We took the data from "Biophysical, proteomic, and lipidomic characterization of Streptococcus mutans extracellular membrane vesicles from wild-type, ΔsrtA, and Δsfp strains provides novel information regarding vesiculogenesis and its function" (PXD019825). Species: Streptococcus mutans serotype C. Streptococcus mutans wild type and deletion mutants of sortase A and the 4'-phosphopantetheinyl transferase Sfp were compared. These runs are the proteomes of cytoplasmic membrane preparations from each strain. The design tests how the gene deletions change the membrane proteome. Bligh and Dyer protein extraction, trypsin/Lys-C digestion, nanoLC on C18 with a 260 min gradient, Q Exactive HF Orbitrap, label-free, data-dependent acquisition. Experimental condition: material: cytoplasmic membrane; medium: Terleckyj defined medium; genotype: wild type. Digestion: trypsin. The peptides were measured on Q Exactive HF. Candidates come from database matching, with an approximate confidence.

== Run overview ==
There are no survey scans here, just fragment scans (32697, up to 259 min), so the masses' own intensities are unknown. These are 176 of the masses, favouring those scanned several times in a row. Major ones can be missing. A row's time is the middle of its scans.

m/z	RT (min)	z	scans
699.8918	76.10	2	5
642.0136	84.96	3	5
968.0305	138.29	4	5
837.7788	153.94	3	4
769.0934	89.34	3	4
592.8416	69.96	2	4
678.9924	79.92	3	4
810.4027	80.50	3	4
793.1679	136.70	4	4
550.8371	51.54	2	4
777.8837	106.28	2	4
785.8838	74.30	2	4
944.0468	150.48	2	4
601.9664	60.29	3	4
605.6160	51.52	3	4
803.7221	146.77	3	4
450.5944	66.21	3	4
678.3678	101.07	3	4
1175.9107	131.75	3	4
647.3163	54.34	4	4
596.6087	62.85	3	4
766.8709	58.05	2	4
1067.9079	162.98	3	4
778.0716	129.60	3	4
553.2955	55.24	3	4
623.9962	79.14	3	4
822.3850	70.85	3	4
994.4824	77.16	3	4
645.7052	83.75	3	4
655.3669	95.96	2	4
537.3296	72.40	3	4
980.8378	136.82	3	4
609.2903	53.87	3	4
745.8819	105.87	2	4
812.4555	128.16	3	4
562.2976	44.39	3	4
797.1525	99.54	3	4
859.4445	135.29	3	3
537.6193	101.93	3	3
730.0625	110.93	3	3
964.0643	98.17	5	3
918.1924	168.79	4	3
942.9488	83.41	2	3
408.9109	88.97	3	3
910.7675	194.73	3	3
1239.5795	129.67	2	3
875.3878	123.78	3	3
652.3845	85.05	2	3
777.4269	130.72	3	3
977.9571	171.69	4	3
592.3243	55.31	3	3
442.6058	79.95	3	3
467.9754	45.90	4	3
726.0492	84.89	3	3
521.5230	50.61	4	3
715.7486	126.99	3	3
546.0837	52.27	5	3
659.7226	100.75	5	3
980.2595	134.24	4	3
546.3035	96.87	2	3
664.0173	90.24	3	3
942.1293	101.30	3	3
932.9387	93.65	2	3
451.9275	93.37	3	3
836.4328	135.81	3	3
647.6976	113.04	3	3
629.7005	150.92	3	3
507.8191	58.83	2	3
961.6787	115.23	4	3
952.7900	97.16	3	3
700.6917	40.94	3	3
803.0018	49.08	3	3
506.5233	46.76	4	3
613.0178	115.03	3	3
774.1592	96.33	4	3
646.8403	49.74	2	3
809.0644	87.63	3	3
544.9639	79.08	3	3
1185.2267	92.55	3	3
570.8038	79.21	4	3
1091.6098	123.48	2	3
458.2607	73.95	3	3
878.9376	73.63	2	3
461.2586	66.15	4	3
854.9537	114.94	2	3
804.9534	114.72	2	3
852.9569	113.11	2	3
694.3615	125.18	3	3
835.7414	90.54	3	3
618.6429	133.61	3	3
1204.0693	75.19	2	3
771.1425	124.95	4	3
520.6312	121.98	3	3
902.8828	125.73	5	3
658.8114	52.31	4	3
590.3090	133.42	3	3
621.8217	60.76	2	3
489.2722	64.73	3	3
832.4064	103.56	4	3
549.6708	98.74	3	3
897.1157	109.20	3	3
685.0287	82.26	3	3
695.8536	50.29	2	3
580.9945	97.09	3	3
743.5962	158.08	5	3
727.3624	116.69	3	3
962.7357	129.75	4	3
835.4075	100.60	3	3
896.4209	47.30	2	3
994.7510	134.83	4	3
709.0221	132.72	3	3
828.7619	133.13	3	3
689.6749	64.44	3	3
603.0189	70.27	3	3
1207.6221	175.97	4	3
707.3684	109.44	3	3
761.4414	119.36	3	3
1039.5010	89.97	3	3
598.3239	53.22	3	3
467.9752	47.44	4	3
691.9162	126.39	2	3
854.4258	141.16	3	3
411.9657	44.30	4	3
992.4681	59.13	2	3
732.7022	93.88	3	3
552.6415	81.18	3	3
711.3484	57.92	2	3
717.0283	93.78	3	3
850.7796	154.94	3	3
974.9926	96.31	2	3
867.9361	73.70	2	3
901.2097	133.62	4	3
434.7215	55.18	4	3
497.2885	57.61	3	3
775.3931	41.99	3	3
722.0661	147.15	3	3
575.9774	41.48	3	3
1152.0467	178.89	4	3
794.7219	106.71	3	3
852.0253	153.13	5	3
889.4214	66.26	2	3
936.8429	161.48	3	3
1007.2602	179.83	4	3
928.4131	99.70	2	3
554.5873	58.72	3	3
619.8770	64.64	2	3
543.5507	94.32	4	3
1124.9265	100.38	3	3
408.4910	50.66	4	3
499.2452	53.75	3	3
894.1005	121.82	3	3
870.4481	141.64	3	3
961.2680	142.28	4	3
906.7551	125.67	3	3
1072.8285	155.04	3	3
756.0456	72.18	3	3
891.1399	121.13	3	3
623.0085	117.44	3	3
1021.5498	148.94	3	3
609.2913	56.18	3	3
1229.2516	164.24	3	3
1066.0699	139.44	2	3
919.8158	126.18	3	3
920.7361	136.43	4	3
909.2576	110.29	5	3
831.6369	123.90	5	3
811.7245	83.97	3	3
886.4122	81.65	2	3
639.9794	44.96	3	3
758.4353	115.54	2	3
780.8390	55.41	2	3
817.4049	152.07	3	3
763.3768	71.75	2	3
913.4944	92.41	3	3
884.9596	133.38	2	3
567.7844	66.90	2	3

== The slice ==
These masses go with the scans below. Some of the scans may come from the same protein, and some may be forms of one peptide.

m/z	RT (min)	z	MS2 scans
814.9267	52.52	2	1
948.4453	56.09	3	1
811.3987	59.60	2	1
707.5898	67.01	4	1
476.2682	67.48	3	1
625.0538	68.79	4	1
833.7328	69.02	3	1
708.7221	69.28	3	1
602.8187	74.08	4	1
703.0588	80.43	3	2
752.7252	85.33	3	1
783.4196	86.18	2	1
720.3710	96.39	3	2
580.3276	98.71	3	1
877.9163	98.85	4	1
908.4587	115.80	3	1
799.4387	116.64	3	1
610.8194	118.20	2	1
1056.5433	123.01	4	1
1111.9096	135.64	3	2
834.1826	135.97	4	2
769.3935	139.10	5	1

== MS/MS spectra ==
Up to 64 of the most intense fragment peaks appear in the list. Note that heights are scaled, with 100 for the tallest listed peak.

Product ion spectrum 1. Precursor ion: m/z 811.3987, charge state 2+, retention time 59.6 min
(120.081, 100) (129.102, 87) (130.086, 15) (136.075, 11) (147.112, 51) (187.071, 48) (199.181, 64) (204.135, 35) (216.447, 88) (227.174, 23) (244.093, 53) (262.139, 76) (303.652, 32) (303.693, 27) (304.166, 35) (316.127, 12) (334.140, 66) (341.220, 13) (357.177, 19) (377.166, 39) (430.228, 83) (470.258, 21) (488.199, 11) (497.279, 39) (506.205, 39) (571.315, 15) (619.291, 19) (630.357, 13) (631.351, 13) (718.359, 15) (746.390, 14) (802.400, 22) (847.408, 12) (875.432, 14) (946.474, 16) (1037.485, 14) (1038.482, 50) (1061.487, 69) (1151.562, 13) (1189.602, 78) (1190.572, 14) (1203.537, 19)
Likeliest peptide: EGFVKDVEVIEDDK 0.99
Protein: Small ribosomal subunit protein uS8 (rpsH, Q8DS27)
Explained peaks:
imm(F) 120.08
y1-H2O 129.10
y1-NH3 130.09
y1 147.11
b2 187.07
y2 262.14
internal-GFV 304.17
b3-H2O 316.13
b3 334.14
y3 377.17
y4-H2O 488.20
y4 506.21
y5 619.29
y6 718.36
precursor-H2O^2 802.40
y7 847.41
y8 946.47
y9 1061.49
y10 1189.60

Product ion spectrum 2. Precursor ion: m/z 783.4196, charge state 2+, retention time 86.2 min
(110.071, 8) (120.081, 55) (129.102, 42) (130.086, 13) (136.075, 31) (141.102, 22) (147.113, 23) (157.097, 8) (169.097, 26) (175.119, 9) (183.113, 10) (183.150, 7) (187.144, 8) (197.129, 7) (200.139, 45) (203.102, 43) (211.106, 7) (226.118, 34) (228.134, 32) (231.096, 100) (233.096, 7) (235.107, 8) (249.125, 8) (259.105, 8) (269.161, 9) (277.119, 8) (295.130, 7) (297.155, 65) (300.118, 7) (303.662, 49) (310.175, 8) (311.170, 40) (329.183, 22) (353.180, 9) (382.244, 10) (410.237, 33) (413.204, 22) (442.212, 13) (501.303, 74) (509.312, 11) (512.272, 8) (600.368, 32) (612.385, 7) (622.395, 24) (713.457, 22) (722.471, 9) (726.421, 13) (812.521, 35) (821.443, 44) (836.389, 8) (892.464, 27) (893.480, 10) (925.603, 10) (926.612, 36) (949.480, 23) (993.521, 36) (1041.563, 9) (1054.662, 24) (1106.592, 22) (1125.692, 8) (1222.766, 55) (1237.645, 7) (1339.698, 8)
Likeliest peptide: NLTMLTAPSDLVYK 0.99
Protein: histidine kinase (mbrD, Q8VUG9)
Explained peaks:
y1-H2O 129.10
y1-NH3 130.09
imm(Y) 136.08
y1 147.11
a2 200.14
b2-NH3 211.11
b2 228.13
internal-PSD 300.12
y2 310.18
b3-H2O 311.17
b3 329.18
internal-PSDL 413.20
b4-H2O 442.21
internal-PSDLV 512.27
y7 821.44
y8 892.46
y9 993.52
y10 1106.59
y11 1237.65

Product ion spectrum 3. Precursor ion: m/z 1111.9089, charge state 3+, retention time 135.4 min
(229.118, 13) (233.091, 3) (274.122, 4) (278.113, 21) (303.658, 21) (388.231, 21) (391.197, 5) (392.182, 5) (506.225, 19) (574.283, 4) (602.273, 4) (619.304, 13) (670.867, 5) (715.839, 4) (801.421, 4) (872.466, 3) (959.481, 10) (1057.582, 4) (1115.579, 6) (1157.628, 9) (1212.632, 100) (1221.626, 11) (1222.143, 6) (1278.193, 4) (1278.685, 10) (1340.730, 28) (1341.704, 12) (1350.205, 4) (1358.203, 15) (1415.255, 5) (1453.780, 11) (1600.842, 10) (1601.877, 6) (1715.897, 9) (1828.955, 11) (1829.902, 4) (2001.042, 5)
Likeliest peptide: DIYNIC(+57.02)LEAQLTALDFIKPGVSAAQVDAAAR 0.99
Protein: PepQ (pepQ, O30666)
Explained peaks:
b2 229.12
internal-IC(+57.02) 274.12
internal-YN 278.11
y4 388.23
internal-IYN 391.20
b3 392.18
b4 506.23
b5-NH3 602.27
b5 619.30
y14^2 670.87
y8 801.42
y9 872.47
y10 959.48
y21^2 1057.58
y12 1115.58
y13 1212.63
y25^2 1278.19
y25^2 M+1 1278.69
y14 1340.73
y26^2 1358.20
y30-H2O^2 1600.84
y17 1715.90
y20 2001.04

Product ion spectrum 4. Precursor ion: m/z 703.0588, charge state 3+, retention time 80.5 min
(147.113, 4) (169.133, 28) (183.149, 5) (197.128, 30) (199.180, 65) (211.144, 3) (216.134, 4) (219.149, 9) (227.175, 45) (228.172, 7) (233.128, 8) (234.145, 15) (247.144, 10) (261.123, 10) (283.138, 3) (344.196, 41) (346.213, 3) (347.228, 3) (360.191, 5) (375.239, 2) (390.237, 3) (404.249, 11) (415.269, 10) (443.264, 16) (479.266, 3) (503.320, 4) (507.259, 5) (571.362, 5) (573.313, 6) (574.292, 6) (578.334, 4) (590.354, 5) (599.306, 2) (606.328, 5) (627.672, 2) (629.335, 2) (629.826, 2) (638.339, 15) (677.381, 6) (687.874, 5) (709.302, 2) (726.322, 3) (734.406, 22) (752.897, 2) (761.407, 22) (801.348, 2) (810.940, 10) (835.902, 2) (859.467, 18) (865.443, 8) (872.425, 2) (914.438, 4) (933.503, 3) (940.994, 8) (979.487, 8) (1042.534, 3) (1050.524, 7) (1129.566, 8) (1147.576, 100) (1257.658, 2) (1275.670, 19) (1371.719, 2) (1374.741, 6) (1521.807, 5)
Likeliest peptide: LIYPVFVKPANMGSSVGISK 0.99
Protein: D-alanine--D-alanine ligase (ddl, P95803)
Explained peaks:
y1 147.11
internal-PV-CO 169.13
internal-PV 197.13
a2 199.18
y2-H2O 216.13
internal-VF-CO 219.15
b2 227.18
internal-VK 228.17
internal-YP-CO 233.13
y2 234.15
internal-VF 247.14
internal-YP 261.12
internal-PAN 283.14
internal-PVF 344.20
internal-VFV 346.21
y3 347.23
internal-YPV 360.19
internal-FVK 375.24
b3 390.24
y4 404.25
internal-PVFV 443.26
y5 503.32
internal-YPVF 507.26
internal-PVFVK 571.36
y17^3 573.31
y12^2 574.29
y6 590.35
y18^3 627.67
y13-H2O^2 629.34
y13-NH3^2 629.83
y13^2 638.34
y7 677.38
y14^2 687.87
y8 734.41
y15-NH3^2 752.90
y15^2 761.41
y16^2 810.94
y17^2 859.47
y9 865.44
y18^2 940.99
y10 979.49
y11 1050.52
y12-H2O 1129.57
y12 1147.58
y13-H2O 1257.66
y13 1275.67
y14 1374.74
y15 1521.81

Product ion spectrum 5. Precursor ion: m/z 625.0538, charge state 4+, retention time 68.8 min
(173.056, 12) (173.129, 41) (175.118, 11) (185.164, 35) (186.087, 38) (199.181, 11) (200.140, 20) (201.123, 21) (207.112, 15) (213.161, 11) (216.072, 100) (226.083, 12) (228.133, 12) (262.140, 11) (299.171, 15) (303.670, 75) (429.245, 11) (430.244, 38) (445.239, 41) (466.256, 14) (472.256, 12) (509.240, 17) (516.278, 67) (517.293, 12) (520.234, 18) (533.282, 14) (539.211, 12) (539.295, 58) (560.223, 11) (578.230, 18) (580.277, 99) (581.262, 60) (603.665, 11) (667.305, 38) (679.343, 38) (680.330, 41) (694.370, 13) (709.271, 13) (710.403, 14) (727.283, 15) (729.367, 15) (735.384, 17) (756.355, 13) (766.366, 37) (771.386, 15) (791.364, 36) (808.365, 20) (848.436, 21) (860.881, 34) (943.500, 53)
Likeliest peptide: MSFETMVLTGSNAANPHGLPASHK 0.60; something else 0.40
Protein: PepQ (pepQ, O30666), if the peptide is right
Explained peaks:
y9^2 472.26
y5 539.30
b5-H2O 578.23
b6-H2O 709.27
b6 727.28
y15^2 729.37
y16-NH3^2 771.39
y9 943.50

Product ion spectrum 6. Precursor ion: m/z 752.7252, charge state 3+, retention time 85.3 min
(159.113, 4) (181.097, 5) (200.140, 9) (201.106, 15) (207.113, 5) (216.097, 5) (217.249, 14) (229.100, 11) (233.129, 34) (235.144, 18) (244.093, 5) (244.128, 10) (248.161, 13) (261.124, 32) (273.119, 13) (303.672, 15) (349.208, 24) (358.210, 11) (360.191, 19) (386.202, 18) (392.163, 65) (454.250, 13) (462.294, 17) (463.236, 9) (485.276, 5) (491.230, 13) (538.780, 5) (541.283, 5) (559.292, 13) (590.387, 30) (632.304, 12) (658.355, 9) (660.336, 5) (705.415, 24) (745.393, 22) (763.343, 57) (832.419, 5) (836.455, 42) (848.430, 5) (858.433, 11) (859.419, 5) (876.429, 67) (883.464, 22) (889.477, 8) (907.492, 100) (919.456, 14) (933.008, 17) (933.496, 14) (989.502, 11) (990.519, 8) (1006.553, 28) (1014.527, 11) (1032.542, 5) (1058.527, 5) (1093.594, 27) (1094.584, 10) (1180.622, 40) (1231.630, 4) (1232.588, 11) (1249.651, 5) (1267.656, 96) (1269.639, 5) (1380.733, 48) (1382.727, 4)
Likeliest peptide: MPYVGTNILSSSVAMDKITTK 0.99
Protein: a variant or close relative of D-alanine--D-alanine ligase (ddl, P95803)
Explained peaks:
a2 201.11
internal-TN 216.10
b2 229.10
internal-PY-CO 233.13
internal-DK 244.13
y2 248.16
internal-PY 261.12
internal-GTN 273.12
y3 349.21
internal-PYV 360.19
internal-GTNI 386.20
b3 392.16
y8^2 454.25
y4 462.29
a4 463.24
b4 491.23
y10-NH3^2 538.78
y5 590.39
internal-PYVGTN 632.30
y6 705.42
b7 763.34
y7 836.46
a8 848.43
b8 876.43
y17^2 883.46
y8-H2O 889.48
y8 907.49
y18^2 933.01
b9 989.50
y9 1006.55
y19^2 1014.53
b10-H2O 1058.53
y10 1093.59
y11 1180.62
b12-H2O 1232.59
y12-H2O 1249.65
y12 1267.66
y13 1380.73

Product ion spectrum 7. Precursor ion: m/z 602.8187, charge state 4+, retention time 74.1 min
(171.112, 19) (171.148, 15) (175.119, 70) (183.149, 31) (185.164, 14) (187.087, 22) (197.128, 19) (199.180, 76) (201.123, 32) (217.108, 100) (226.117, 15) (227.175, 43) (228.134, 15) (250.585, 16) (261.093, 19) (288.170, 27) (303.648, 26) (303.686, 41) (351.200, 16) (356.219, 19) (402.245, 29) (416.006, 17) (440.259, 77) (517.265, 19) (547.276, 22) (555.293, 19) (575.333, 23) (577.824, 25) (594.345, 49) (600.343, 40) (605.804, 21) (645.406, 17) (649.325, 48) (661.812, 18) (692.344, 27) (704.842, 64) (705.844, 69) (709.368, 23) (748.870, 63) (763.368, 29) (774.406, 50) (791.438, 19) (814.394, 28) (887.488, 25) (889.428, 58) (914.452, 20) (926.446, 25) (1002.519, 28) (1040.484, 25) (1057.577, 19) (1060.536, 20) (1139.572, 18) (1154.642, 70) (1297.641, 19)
Likeliest peptide: VPISALSLMAQTGHLDKEDVQR 0.99
Protein: histidine kinase (mbrD, Q8VUG9)
Explained peaks:
y1 175.12
b2 197.13
y3 402.25
y4 517.27
y11^2 649.33
y12-NH3^2 704.84
y13^2 748.87
y6 774.41
y14^2 814.39
y7 889.43
y16^2 914.45
y8 1002.52
y9 1139.57
y11 1297.64
Probably mixed in: AGNFSMEEMAEGINYAHDHGVK/4 at m/z 602.52, with y4 440.26, y6 692.34, y8 926.45, y9 1040.48

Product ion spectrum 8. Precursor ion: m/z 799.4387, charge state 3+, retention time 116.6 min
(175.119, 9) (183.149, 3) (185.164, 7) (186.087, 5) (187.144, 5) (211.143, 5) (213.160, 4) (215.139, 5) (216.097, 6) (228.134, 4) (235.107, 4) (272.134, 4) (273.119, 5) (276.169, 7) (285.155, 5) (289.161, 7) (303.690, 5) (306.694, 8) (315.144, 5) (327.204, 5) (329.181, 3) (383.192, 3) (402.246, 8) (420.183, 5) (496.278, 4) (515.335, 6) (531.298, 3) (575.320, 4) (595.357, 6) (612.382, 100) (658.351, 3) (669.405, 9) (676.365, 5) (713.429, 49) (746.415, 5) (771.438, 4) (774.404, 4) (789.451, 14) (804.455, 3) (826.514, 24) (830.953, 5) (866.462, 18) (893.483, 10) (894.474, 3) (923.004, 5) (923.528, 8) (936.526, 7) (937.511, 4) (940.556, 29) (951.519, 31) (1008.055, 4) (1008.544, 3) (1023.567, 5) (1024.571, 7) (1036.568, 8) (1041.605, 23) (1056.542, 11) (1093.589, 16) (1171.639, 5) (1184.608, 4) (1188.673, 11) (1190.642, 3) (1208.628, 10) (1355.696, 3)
Likeliest peptide: FKGLETIFSGQFTNLTPLINR 0.99
Protein: PepQ (pepQ, O30666)
Explained peaks:
y1 175.12
internal-PL-CO 183.15
internal-GQ 186.09
internal-TI-CO 187.14
internal-PL 211.14
internal-TI 215.14
internal-TN 216.10
internal-NL 228.13
internal-FS 235.11
y2-NH3 272.13
internal-SGQ 273.12
b2 276.17
y2 289.16
y5^2 306.69
internal-TNL 329.18
y3 402.25
b5 575.32
y5-NH3 595.36
y5 612.38
b6-H2O 658.35
b6 676.37
y6 713.43
b7-H2O 771.44
b7 789.45
y7 826.51
y8-NH3 923.53
b8 936.53
y8 940.56
y9-NH3 1024.57
y9 1041.61
y10-NH3 1171.64
y10 1188.67
b11 1208.63
b12 1355.70
Probably mixed in: DIWQYFTVNTGVR/2 at m/z 799.90, with y7 746.42, y8 893.48, y9 1056.54, y10 1184.61

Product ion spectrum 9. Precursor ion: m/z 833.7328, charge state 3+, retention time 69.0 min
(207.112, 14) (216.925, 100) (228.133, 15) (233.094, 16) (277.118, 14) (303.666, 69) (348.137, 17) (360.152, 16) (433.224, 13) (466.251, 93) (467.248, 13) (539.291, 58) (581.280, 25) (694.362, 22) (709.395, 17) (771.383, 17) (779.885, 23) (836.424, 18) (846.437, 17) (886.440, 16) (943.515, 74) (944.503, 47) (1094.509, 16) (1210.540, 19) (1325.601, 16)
Likeliest peptide: MSFETMVLTGSNAANPHGLPASHK picked at isotope +2 0.50; MSFETMVLTGSN(+0.98)AANPHGLPASHK picked at isotope +1 0.05; MSFETMVLTGSNAAN(+0.98)PHGLPASHK picked at isotope +1 0.05; something else 0.40
The 1 Da shift has two readings: isotope or deamidation.
Protein: PepQ (pepQ, O30666), if the peptide is right
Explained peaks (top candidate):
b3-H2O 348.14
internal-TGSN 360.15
y5 539.29
y7 709.40
y16^2 779.89
y17^2 836.42

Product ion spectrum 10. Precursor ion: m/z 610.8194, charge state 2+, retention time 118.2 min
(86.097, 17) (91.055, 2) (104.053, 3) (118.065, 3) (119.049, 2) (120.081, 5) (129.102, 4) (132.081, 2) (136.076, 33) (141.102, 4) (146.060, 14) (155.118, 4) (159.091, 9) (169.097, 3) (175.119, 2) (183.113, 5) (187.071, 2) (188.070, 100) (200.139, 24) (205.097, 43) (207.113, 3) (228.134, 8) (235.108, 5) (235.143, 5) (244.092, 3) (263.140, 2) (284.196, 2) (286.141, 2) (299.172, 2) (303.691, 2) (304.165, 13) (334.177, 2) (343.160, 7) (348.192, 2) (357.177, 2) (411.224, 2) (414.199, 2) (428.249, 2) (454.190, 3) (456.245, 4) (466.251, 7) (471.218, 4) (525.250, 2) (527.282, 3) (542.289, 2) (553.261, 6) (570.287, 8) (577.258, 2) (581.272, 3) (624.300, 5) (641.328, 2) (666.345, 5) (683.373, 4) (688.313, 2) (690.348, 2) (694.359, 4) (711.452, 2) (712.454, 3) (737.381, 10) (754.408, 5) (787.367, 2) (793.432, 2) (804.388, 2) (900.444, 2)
Likeliest peptide: NIGGEVIAYVW 0.99
Protein: a variant or close relative of Small ribosomal subunit protein uS8 (rpsH, Q8DS27)
Explained peaks:
imm(L/I) 86.10
imm(Y) 136.08
imm(W) 159.09
internal-GE 187.07
a2 200.14
y1 205.10
internal-AY-CO 207.11
b2 228.13
internal-AY 235.11
internal-YV-CO 235.14
internal-GGE 244.09
internal-YV 263.14
internal-VIA 284.20
internal-GEV 286.14
y2 304.17
internal-AYV 334.18
internal-GGEV 343.16
internal-IAY 348.19
internal-IGGE 357.18
b5-NH3 454.19
b5 471.22
a6 542.29
b6-NH3 553.26
b6 570.29
b7-NH3 666.35
b7 683.37
b8-NH3 737.38
b8 754.41
b9-NH3 900.44

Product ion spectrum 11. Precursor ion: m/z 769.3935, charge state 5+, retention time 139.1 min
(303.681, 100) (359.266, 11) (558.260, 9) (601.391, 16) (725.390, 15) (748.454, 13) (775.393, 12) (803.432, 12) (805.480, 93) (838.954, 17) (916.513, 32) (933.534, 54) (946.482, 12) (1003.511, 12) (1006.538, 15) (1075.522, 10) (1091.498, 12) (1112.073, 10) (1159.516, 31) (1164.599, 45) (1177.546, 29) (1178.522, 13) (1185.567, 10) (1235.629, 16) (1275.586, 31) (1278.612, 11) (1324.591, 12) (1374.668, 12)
Likeliest peptide: IKPSDIYEEEAVVFPVLHGPMGEDGSIQGFLEVLK 0.90
Protein: D-alanine--D-alanine ligase (ddl, P95803)
Explained peaks:
y3 359.27
y5 601.39
y6 748.45
y7 805.48
y8-NH3 916.51
y8 933.53
b8 946.48
b9 1075.52
y21^2 1112.07
b11 1275.59
b12 1374.67

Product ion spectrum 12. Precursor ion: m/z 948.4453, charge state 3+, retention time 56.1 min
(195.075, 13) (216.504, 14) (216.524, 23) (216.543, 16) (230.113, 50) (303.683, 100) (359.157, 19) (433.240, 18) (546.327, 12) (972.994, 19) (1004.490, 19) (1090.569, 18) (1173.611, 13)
Likeliest peptide: TQEFDSQPSETDKLM(+15.99)TNDTIIASQK 0.90
Protein: D-alanine--D-alanine ligase (ddl, P95803)
Explained peaks:
b2 230.11
b3 359.16
y4 433.24
y5 546.33
y18^2 1004.49
y10 1090.57
y11-CH4SO 1173.61

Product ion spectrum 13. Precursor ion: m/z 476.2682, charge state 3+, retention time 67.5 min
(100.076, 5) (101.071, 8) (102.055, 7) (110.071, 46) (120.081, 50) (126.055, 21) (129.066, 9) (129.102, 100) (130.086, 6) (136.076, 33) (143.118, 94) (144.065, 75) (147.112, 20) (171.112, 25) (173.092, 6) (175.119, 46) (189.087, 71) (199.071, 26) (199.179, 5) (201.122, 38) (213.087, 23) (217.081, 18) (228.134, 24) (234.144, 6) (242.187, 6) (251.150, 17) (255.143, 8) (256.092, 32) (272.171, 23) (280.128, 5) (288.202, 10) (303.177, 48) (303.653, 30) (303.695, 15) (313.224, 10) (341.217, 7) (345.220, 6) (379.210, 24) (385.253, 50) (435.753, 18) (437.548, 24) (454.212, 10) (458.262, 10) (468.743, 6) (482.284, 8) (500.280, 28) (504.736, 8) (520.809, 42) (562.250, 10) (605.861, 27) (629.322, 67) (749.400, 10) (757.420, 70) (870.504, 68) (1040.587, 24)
Likeliest peptide: DTGIGILKEDIPR 0.99
Protein: histidine kinase (mbrD, Q8VUG9)
Explained peaks:
imm(E) 102.06
internal-GI-CO 143.12
internal-GI 171.11
y1 175.12
a2 189.09
b2-H2O 199.07
b2 217.08
internal-GIG 228.13
internal-LK 242.19
y2-NH3 255.14
b3-H2O 256.09
y2 272.17
internal-GIGI 341.22
y6^2 379.21
y3 385.25
y7^2 435.75
y4 500.28
y9^2 520.81
y11^2 605.86
y5 629.32
y6 757.42
y7 870.50

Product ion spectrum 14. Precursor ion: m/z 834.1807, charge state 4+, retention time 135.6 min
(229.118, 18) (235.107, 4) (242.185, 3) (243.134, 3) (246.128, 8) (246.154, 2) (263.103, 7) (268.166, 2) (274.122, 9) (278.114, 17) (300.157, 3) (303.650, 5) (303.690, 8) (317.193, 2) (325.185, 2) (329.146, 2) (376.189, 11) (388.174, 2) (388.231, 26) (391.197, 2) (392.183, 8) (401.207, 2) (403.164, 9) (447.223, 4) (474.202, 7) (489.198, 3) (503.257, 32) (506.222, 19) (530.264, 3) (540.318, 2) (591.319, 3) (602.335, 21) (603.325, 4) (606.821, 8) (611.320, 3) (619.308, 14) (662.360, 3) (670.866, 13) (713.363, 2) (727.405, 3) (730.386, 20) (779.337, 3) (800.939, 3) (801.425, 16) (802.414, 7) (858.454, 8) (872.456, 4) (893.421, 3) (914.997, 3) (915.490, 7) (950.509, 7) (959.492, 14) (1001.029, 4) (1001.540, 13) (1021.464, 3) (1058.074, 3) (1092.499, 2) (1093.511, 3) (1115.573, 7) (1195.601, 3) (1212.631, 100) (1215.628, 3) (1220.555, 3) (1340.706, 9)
The same neutral mass as scan 3, in a different charge state and at about the same time. Shared peaks include scan 3's y4, y8, y9, y10, y12, y13, y14 and y14^2.
Likeliest peptide: DIYNIC(+57.02)LEAQLTALDFIKPGVSAAQVDAAAR 0.99
Protein: PepQ (pepQ, O30666)
Explained peaks:
b2 229.12
internal-DF-CO 235.11
internal-IK 242.19
internal-LE 243.13
internal-IC(+57.02)-CO 246.13
y2 246.15
internal-DF 263.10
internal-IC(+57.02) 274.12
internal-YN 278.11
internal-ALD 300.16
y3 317.19
internal-EAQ 329.15
internal-LDF 376.19
y4 388.23
internal-IYN 391.20
b3 392.18
y8^2 401.21
internal-C(+57.02)LE 403.16
internal-ALDF 447.22
internal-C(+57.02)LEA 474.20
b4-NH3 489.20
y5 503.26
b4 506.22
y6 602.34
y13^2 606.82
b5 619.31
y14-NH3^2 662.36
y14^2 670.87
y7-NH3 713.36
y15^2 727.41
y7 730.39
b6 779.34
y16^2 800.94
y8 801.43
y17^2 858.45
y9 872.46
y18^2 915.00
y19^2 950.51
y10 959.49
y20^2 1001.03
b8 1021.46
b9 1092.50
y12 1115.57
y13-NH3 1195.60
y13 1212.63
b10 1220.56
y14 1340.71

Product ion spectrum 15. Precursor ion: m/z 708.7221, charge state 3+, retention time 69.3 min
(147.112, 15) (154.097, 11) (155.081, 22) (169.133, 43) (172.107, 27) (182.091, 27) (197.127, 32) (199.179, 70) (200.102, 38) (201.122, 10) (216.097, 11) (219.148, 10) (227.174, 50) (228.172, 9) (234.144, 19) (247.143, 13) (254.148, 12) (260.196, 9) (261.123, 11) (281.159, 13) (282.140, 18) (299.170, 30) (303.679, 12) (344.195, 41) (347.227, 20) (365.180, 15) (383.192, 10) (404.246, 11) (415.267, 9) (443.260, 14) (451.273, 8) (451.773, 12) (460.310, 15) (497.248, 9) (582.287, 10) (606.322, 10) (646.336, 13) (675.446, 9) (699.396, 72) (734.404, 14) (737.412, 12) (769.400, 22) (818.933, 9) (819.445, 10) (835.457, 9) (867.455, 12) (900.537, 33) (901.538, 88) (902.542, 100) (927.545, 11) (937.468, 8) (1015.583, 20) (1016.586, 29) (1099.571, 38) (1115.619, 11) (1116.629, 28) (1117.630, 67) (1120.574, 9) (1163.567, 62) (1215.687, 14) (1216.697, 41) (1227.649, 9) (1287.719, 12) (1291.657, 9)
Likeliest peptide: LIYPVFVKPANM(+15.99)GSSVGISK picked at isotope +1 0.99
Protein: D-alanine--D-alanine ligase (ddl, P95803)
Explained peaks:
y1 147.11
a2 199.18
b2 227.17
y2 234.14
internal-PVF 344.20
y3 347.23
y4 404.25
internal-PVFV 443.26
y12^2 582.29
y13^2 646.34
y8 734.40
y15^2 769.40
y16^2 818.93
y17-CH4SO^2 835.46
y17^2 867.46
y12-CH4SO 1099.57
y12 1163.57
y13 1291.66

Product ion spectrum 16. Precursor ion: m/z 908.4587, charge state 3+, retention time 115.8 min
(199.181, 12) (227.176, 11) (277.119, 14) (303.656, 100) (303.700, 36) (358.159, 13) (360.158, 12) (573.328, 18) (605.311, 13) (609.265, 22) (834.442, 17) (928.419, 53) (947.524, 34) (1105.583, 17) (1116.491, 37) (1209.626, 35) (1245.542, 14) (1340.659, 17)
Likeliest peptide: IENNHLLLFDLGVESTGYVSDMTR 0.90
Protein: PepQ (pepQ, O30666)
Explained peaks:
internal-LL-CO 199.18
internal-LL 227.18
b10^2 605.31
y5 609.27
b7 834.44
y8 928.42
b8 947.52
y10 1116.49
b10 1209.63
y11 1245.54

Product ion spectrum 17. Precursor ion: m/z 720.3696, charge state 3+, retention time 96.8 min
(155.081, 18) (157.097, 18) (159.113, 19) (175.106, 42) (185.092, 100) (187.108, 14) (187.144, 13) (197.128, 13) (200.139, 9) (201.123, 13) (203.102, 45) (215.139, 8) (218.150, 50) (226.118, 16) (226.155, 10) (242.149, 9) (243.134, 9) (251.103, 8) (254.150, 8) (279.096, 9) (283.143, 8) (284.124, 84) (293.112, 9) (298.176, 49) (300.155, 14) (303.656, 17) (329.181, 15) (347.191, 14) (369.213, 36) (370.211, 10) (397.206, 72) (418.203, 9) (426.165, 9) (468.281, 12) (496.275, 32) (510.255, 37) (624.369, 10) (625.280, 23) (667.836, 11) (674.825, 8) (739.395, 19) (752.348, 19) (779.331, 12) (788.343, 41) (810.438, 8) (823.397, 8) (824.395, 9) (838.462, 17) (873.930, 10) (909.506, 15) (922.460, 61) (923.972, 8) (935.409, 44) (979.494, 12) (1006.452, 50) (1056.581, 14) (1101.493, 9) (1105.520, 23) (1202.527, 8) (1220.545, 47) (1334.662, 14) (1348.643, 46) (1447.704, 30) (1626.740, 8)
Likeliest peptide: TTLPGEIVKDVAFYDYEAK 0.99
Protein: D-alanine--D-alanine ligase (ddl, P95803)
Explained peaks:
internal-PG 155.08
a2 175.11
b2-H2O 185.09
internal-TL-CO 187.14
internal-TL-H2O 197.13
y2-H2O 200.14
y2-NH3 201.12
b2 203.10
internal-TL 215.14
y2 218.15
internal-EI 243.13
internal-YD-CO 251.10
internal-YD 279.10
internal-PGE 284.12
internal-YE 293.11
b3-H2O 298.18
internal-GEI 300.16
y3-H2O 329.18
y3 347.19
internal-TLPG 369.21
internal-LPGE 397.21
internal-FYD 426.17
internal-PGEIV 496.28
y4 510.26
internal-PGEIVK 624.37
y5 625.28
y11^2 674.83
y6 788.34
y15^2 873.93
y16^2 922.46
y7 935.41
y8 1006.45
y9 1105.52
y10-H2O 1202.53
y10 1220.55
y11 1348.64
y12 1447.70

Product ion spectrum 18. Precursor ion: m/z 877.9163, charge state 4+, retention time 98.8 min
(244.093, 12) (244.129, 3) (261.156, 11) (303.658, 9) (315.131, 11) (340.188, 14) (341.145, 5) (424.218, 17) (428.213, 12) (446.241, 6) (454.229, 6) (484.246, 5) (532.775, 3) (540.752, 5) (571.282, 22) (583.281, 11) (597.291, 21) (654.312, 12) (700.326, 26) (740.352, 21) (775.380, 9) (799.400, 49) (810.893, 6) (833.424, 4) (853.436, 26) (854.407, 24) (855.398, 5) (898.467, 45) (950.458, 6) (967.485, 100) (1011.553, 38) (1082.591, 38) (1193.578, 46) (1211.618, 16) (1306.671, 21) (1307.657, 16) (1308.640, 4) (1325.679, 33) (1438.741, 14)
Likeliest peptide: not identified
A peptide near this m/z would explain some peaks: LPERDEINPEINEALVVEFYNK/3 at m/z 877.78, with y2 261.16, b3 340.19, y3 424.22, y5 700.33, b6 740.35, y6 799.40, b7 853.44, y7 898.47, b8 967.49, y8 1011.55, y9 1082.59, b10 1193.58, b11 1306.67, y11 1325.68

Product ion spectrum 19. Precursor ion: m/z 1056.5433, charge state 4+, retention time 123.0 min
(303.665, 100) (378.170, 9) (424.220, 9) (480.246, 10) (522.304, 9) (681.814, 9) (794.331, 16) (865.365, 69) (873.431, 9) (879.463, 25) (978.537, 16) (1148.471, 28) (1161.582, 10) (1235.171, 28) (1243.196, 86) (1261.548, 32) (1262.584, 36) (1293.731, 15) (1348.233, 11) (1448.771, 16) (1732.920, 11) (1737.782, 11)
Likeliest peptide: unidentified
A peptide near this m/z would explain some peaks: SHPDEVEAPEGITFEVPTATAIVVNGINKEVVGQTAAYIR/4 at m/z 1056.30, with y4 522.30, b7 794.33, b8 865.37, y8 879.46, y9 978.54

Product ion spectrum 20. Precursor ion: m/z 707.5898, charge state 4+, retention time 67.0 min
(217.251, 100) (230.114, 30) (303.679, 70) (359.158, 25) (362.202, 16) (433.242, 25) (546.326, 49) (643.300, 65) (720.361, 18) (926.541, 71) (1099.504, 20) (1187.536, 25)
Against scan 12, this peptide measures about 15.98 Da lighter. Recurring here: scan 12's b2, b3, y4 and y5.
Likeliest peptide: TQEFDSQPSETDKLMTNDTIIASQK 0.60; something else 0.40
Protein: D-alanine--D-alanine ligase (ddl, P95803), if the peptide is right
Explained peaks:
b2 230.11
b3 359.16
y3 362.20
y4 433.24
y5 546.33

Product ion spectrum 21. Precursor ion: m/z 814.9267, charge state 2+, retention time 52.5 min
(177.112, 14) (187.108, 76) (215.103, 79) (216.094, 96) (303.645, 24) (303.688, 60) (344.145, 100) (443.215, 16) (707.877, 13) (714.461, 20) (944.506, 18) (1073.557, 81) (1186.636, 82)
Likeliest peptide: DVEVIEDDKQGIIR 0.90
Protein: Small ribosomal subunit protein uS8 (rpsH, Q8DS27)
Explained peaks:
a2 187.11
b2 215.10
b3 344.15
b4 443.22
y12^2 707.88
y6 714.46
y8 944.51
y9 1073.56
y10 1186.64

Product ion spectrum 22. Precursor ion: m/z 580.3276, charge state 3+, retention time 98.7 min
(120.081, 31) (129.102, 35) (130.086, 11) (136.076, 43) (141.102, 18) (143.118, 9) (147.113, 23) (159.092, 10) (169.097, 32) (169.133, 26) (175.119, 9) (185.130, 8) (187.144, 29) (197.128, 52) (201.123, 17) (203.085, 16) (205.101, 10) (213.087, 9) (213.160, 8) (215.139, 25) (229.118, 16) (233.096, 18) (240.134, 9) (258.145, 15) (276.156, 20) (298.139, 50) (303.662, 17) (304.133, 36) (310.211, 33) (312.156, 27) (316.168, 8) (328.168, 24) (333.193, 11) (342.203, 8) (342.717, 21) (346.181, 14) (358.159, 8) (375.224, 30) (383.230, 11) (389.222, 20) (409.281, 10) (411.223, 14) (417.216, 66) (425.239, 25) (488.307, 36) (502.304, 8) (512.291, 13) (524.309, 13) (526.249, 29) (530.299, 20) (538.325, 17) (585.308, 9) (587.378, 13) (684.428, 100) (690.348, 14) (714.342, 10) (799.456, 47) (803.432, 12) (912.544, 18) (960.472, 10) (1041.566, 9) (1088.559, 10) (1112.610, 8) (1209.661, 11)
Likeliest peptide: ITMAIPAEIDPVIVEK 0.99
Protein: D-alanine--D-alanine ligase (ddl, P95803)
Explained peaks:
y1-H2O 129.10
y1-NH3 130.09
internal-PA-CO 141.10
y1 147.11
internal-PA 169.10
internal-AI 185.13
a2 187.14
b2-H2O 197.13
internal-ID-CO 201.12
internal-MA 203.09
internal-TM-CO 205.10
internal-DP 213.09
internal-VI 213.16
b2 215.14
internal-ID 229.12
internal-TM 233.10
y2-H2O 258.15
y2 276.16
internal-PAE 298.14
internal-TMA 304.13
internal-PVI 310.21
internal-DPV 312.16
internal-MAI 316.17
b3-H2O 328.17
internal-IVE 342.20
y6^2 342.72
b3 346.18
internal-EID 358.16
y3 375.22
a4 389.22
internal-PVIV 409.28
internal-IPAE 411.22
b4 417.22
internal-IDPV 425.24
y4 488.31
a5 502.30
b5-H2O 512.29
internal-PAEID 526.25
b5 530.30
internal-PVIVE 538.33
y5 587.38
y6 684.43
y7 799.46
y8 912.54
y10 1112.61
y11 1209.66

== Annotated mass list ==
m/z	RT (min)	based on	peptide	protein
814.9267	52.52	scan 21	DVEVIEDDKQGIIR	rpsH
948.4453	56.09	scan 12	TQEFDSQPSETDKLM(+15.99)TNDTIIASQK	ddl
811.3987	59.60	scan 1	EGFVKDVEVIEDDK	rpsH
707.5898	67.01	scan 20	TQEFDSQPSETDKLMTNDTIIASQK (uncertain)	ddl, if the peptide is right
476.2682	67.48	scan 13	DTGIGILKEDIPR	mbrD
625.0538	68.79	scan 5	MSFETMVLTGSNAANPHGLPASHK (uncertain)	pepQ, if the peptide is right
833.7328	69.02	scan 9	MSFETMVLTGSNAANPHGLPASHK picked at isotope +2 (only a guess)	pepQ, if the peptide is right
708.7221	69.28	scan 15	LIYPVFVKPANM(+15.99)GSSVGISK picked at isotope +1	ddl
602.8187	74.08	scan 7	VPISALSLMAQTGHLDKEDVQR	mbrD
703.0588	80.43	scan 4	LIYPVFVKPANMGSSVGISK	ddl
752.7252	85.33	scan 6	MPYVGTNILSSSVAMDKITTK	a variant or close relative of ddl
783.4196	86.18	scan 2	NLTMLTAPSDLVYK	mbrD
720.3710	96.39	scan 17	TTLPGEIVKDVAFYDYEAK	ddl
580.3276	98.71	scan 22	ITMAIPAEIDPVIVEK	ddl
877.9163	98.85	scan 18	no label	-
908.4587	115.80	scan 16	IENNHLLLFDLGVESTGYVSDMTR	pepQ
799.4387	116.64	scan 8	FKGLETIFSGQFTNLTPLINR	pepQ
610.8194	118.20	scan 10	NIGGEVIAYVW	a variant or close relative of rpsH
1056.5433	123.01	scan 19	no label	-
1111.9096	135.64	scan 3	DIYNIC(+57.02)LEAQLTALDFIKPGVSAAQVDAAAR	pepQ
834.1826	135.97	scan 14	DIYNIC(+57.02)LEAQLTALDFIKPGVSAAQVDAAAR	pepQ
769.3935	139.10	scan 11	IKPSDIYEEEAVVFPVLHGPMGEDGSIQGFLEVLK	ddl

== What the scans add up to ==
- Scans 1, 10 and 21: 3 peptides of Small ribosomal subunit protein uS8 (rpsH, Q8DS27) or of its close relatives.
- Scans 2, 7 and 13: 3 peptides of histidine kinase (mbrD, Q8VUG9). These scans cover residues 77-90, 127-148 and 251-263 of its 317 residues.
- Scans 3, 8, 14 and 16: 3 peptides of PepQ (pepQ, O30666). These scans cover residues 109-129, 209-232 and 245-275 of its 359 residues. Scans 5 and 9 may belong here too.
- Scans 4, 6, 11, 12, 15, 17 and 22: 6 peptides of D-alanine--D-alanine ligase (ddl, P95803) or of its close relatives. Scan 20 may belong here too.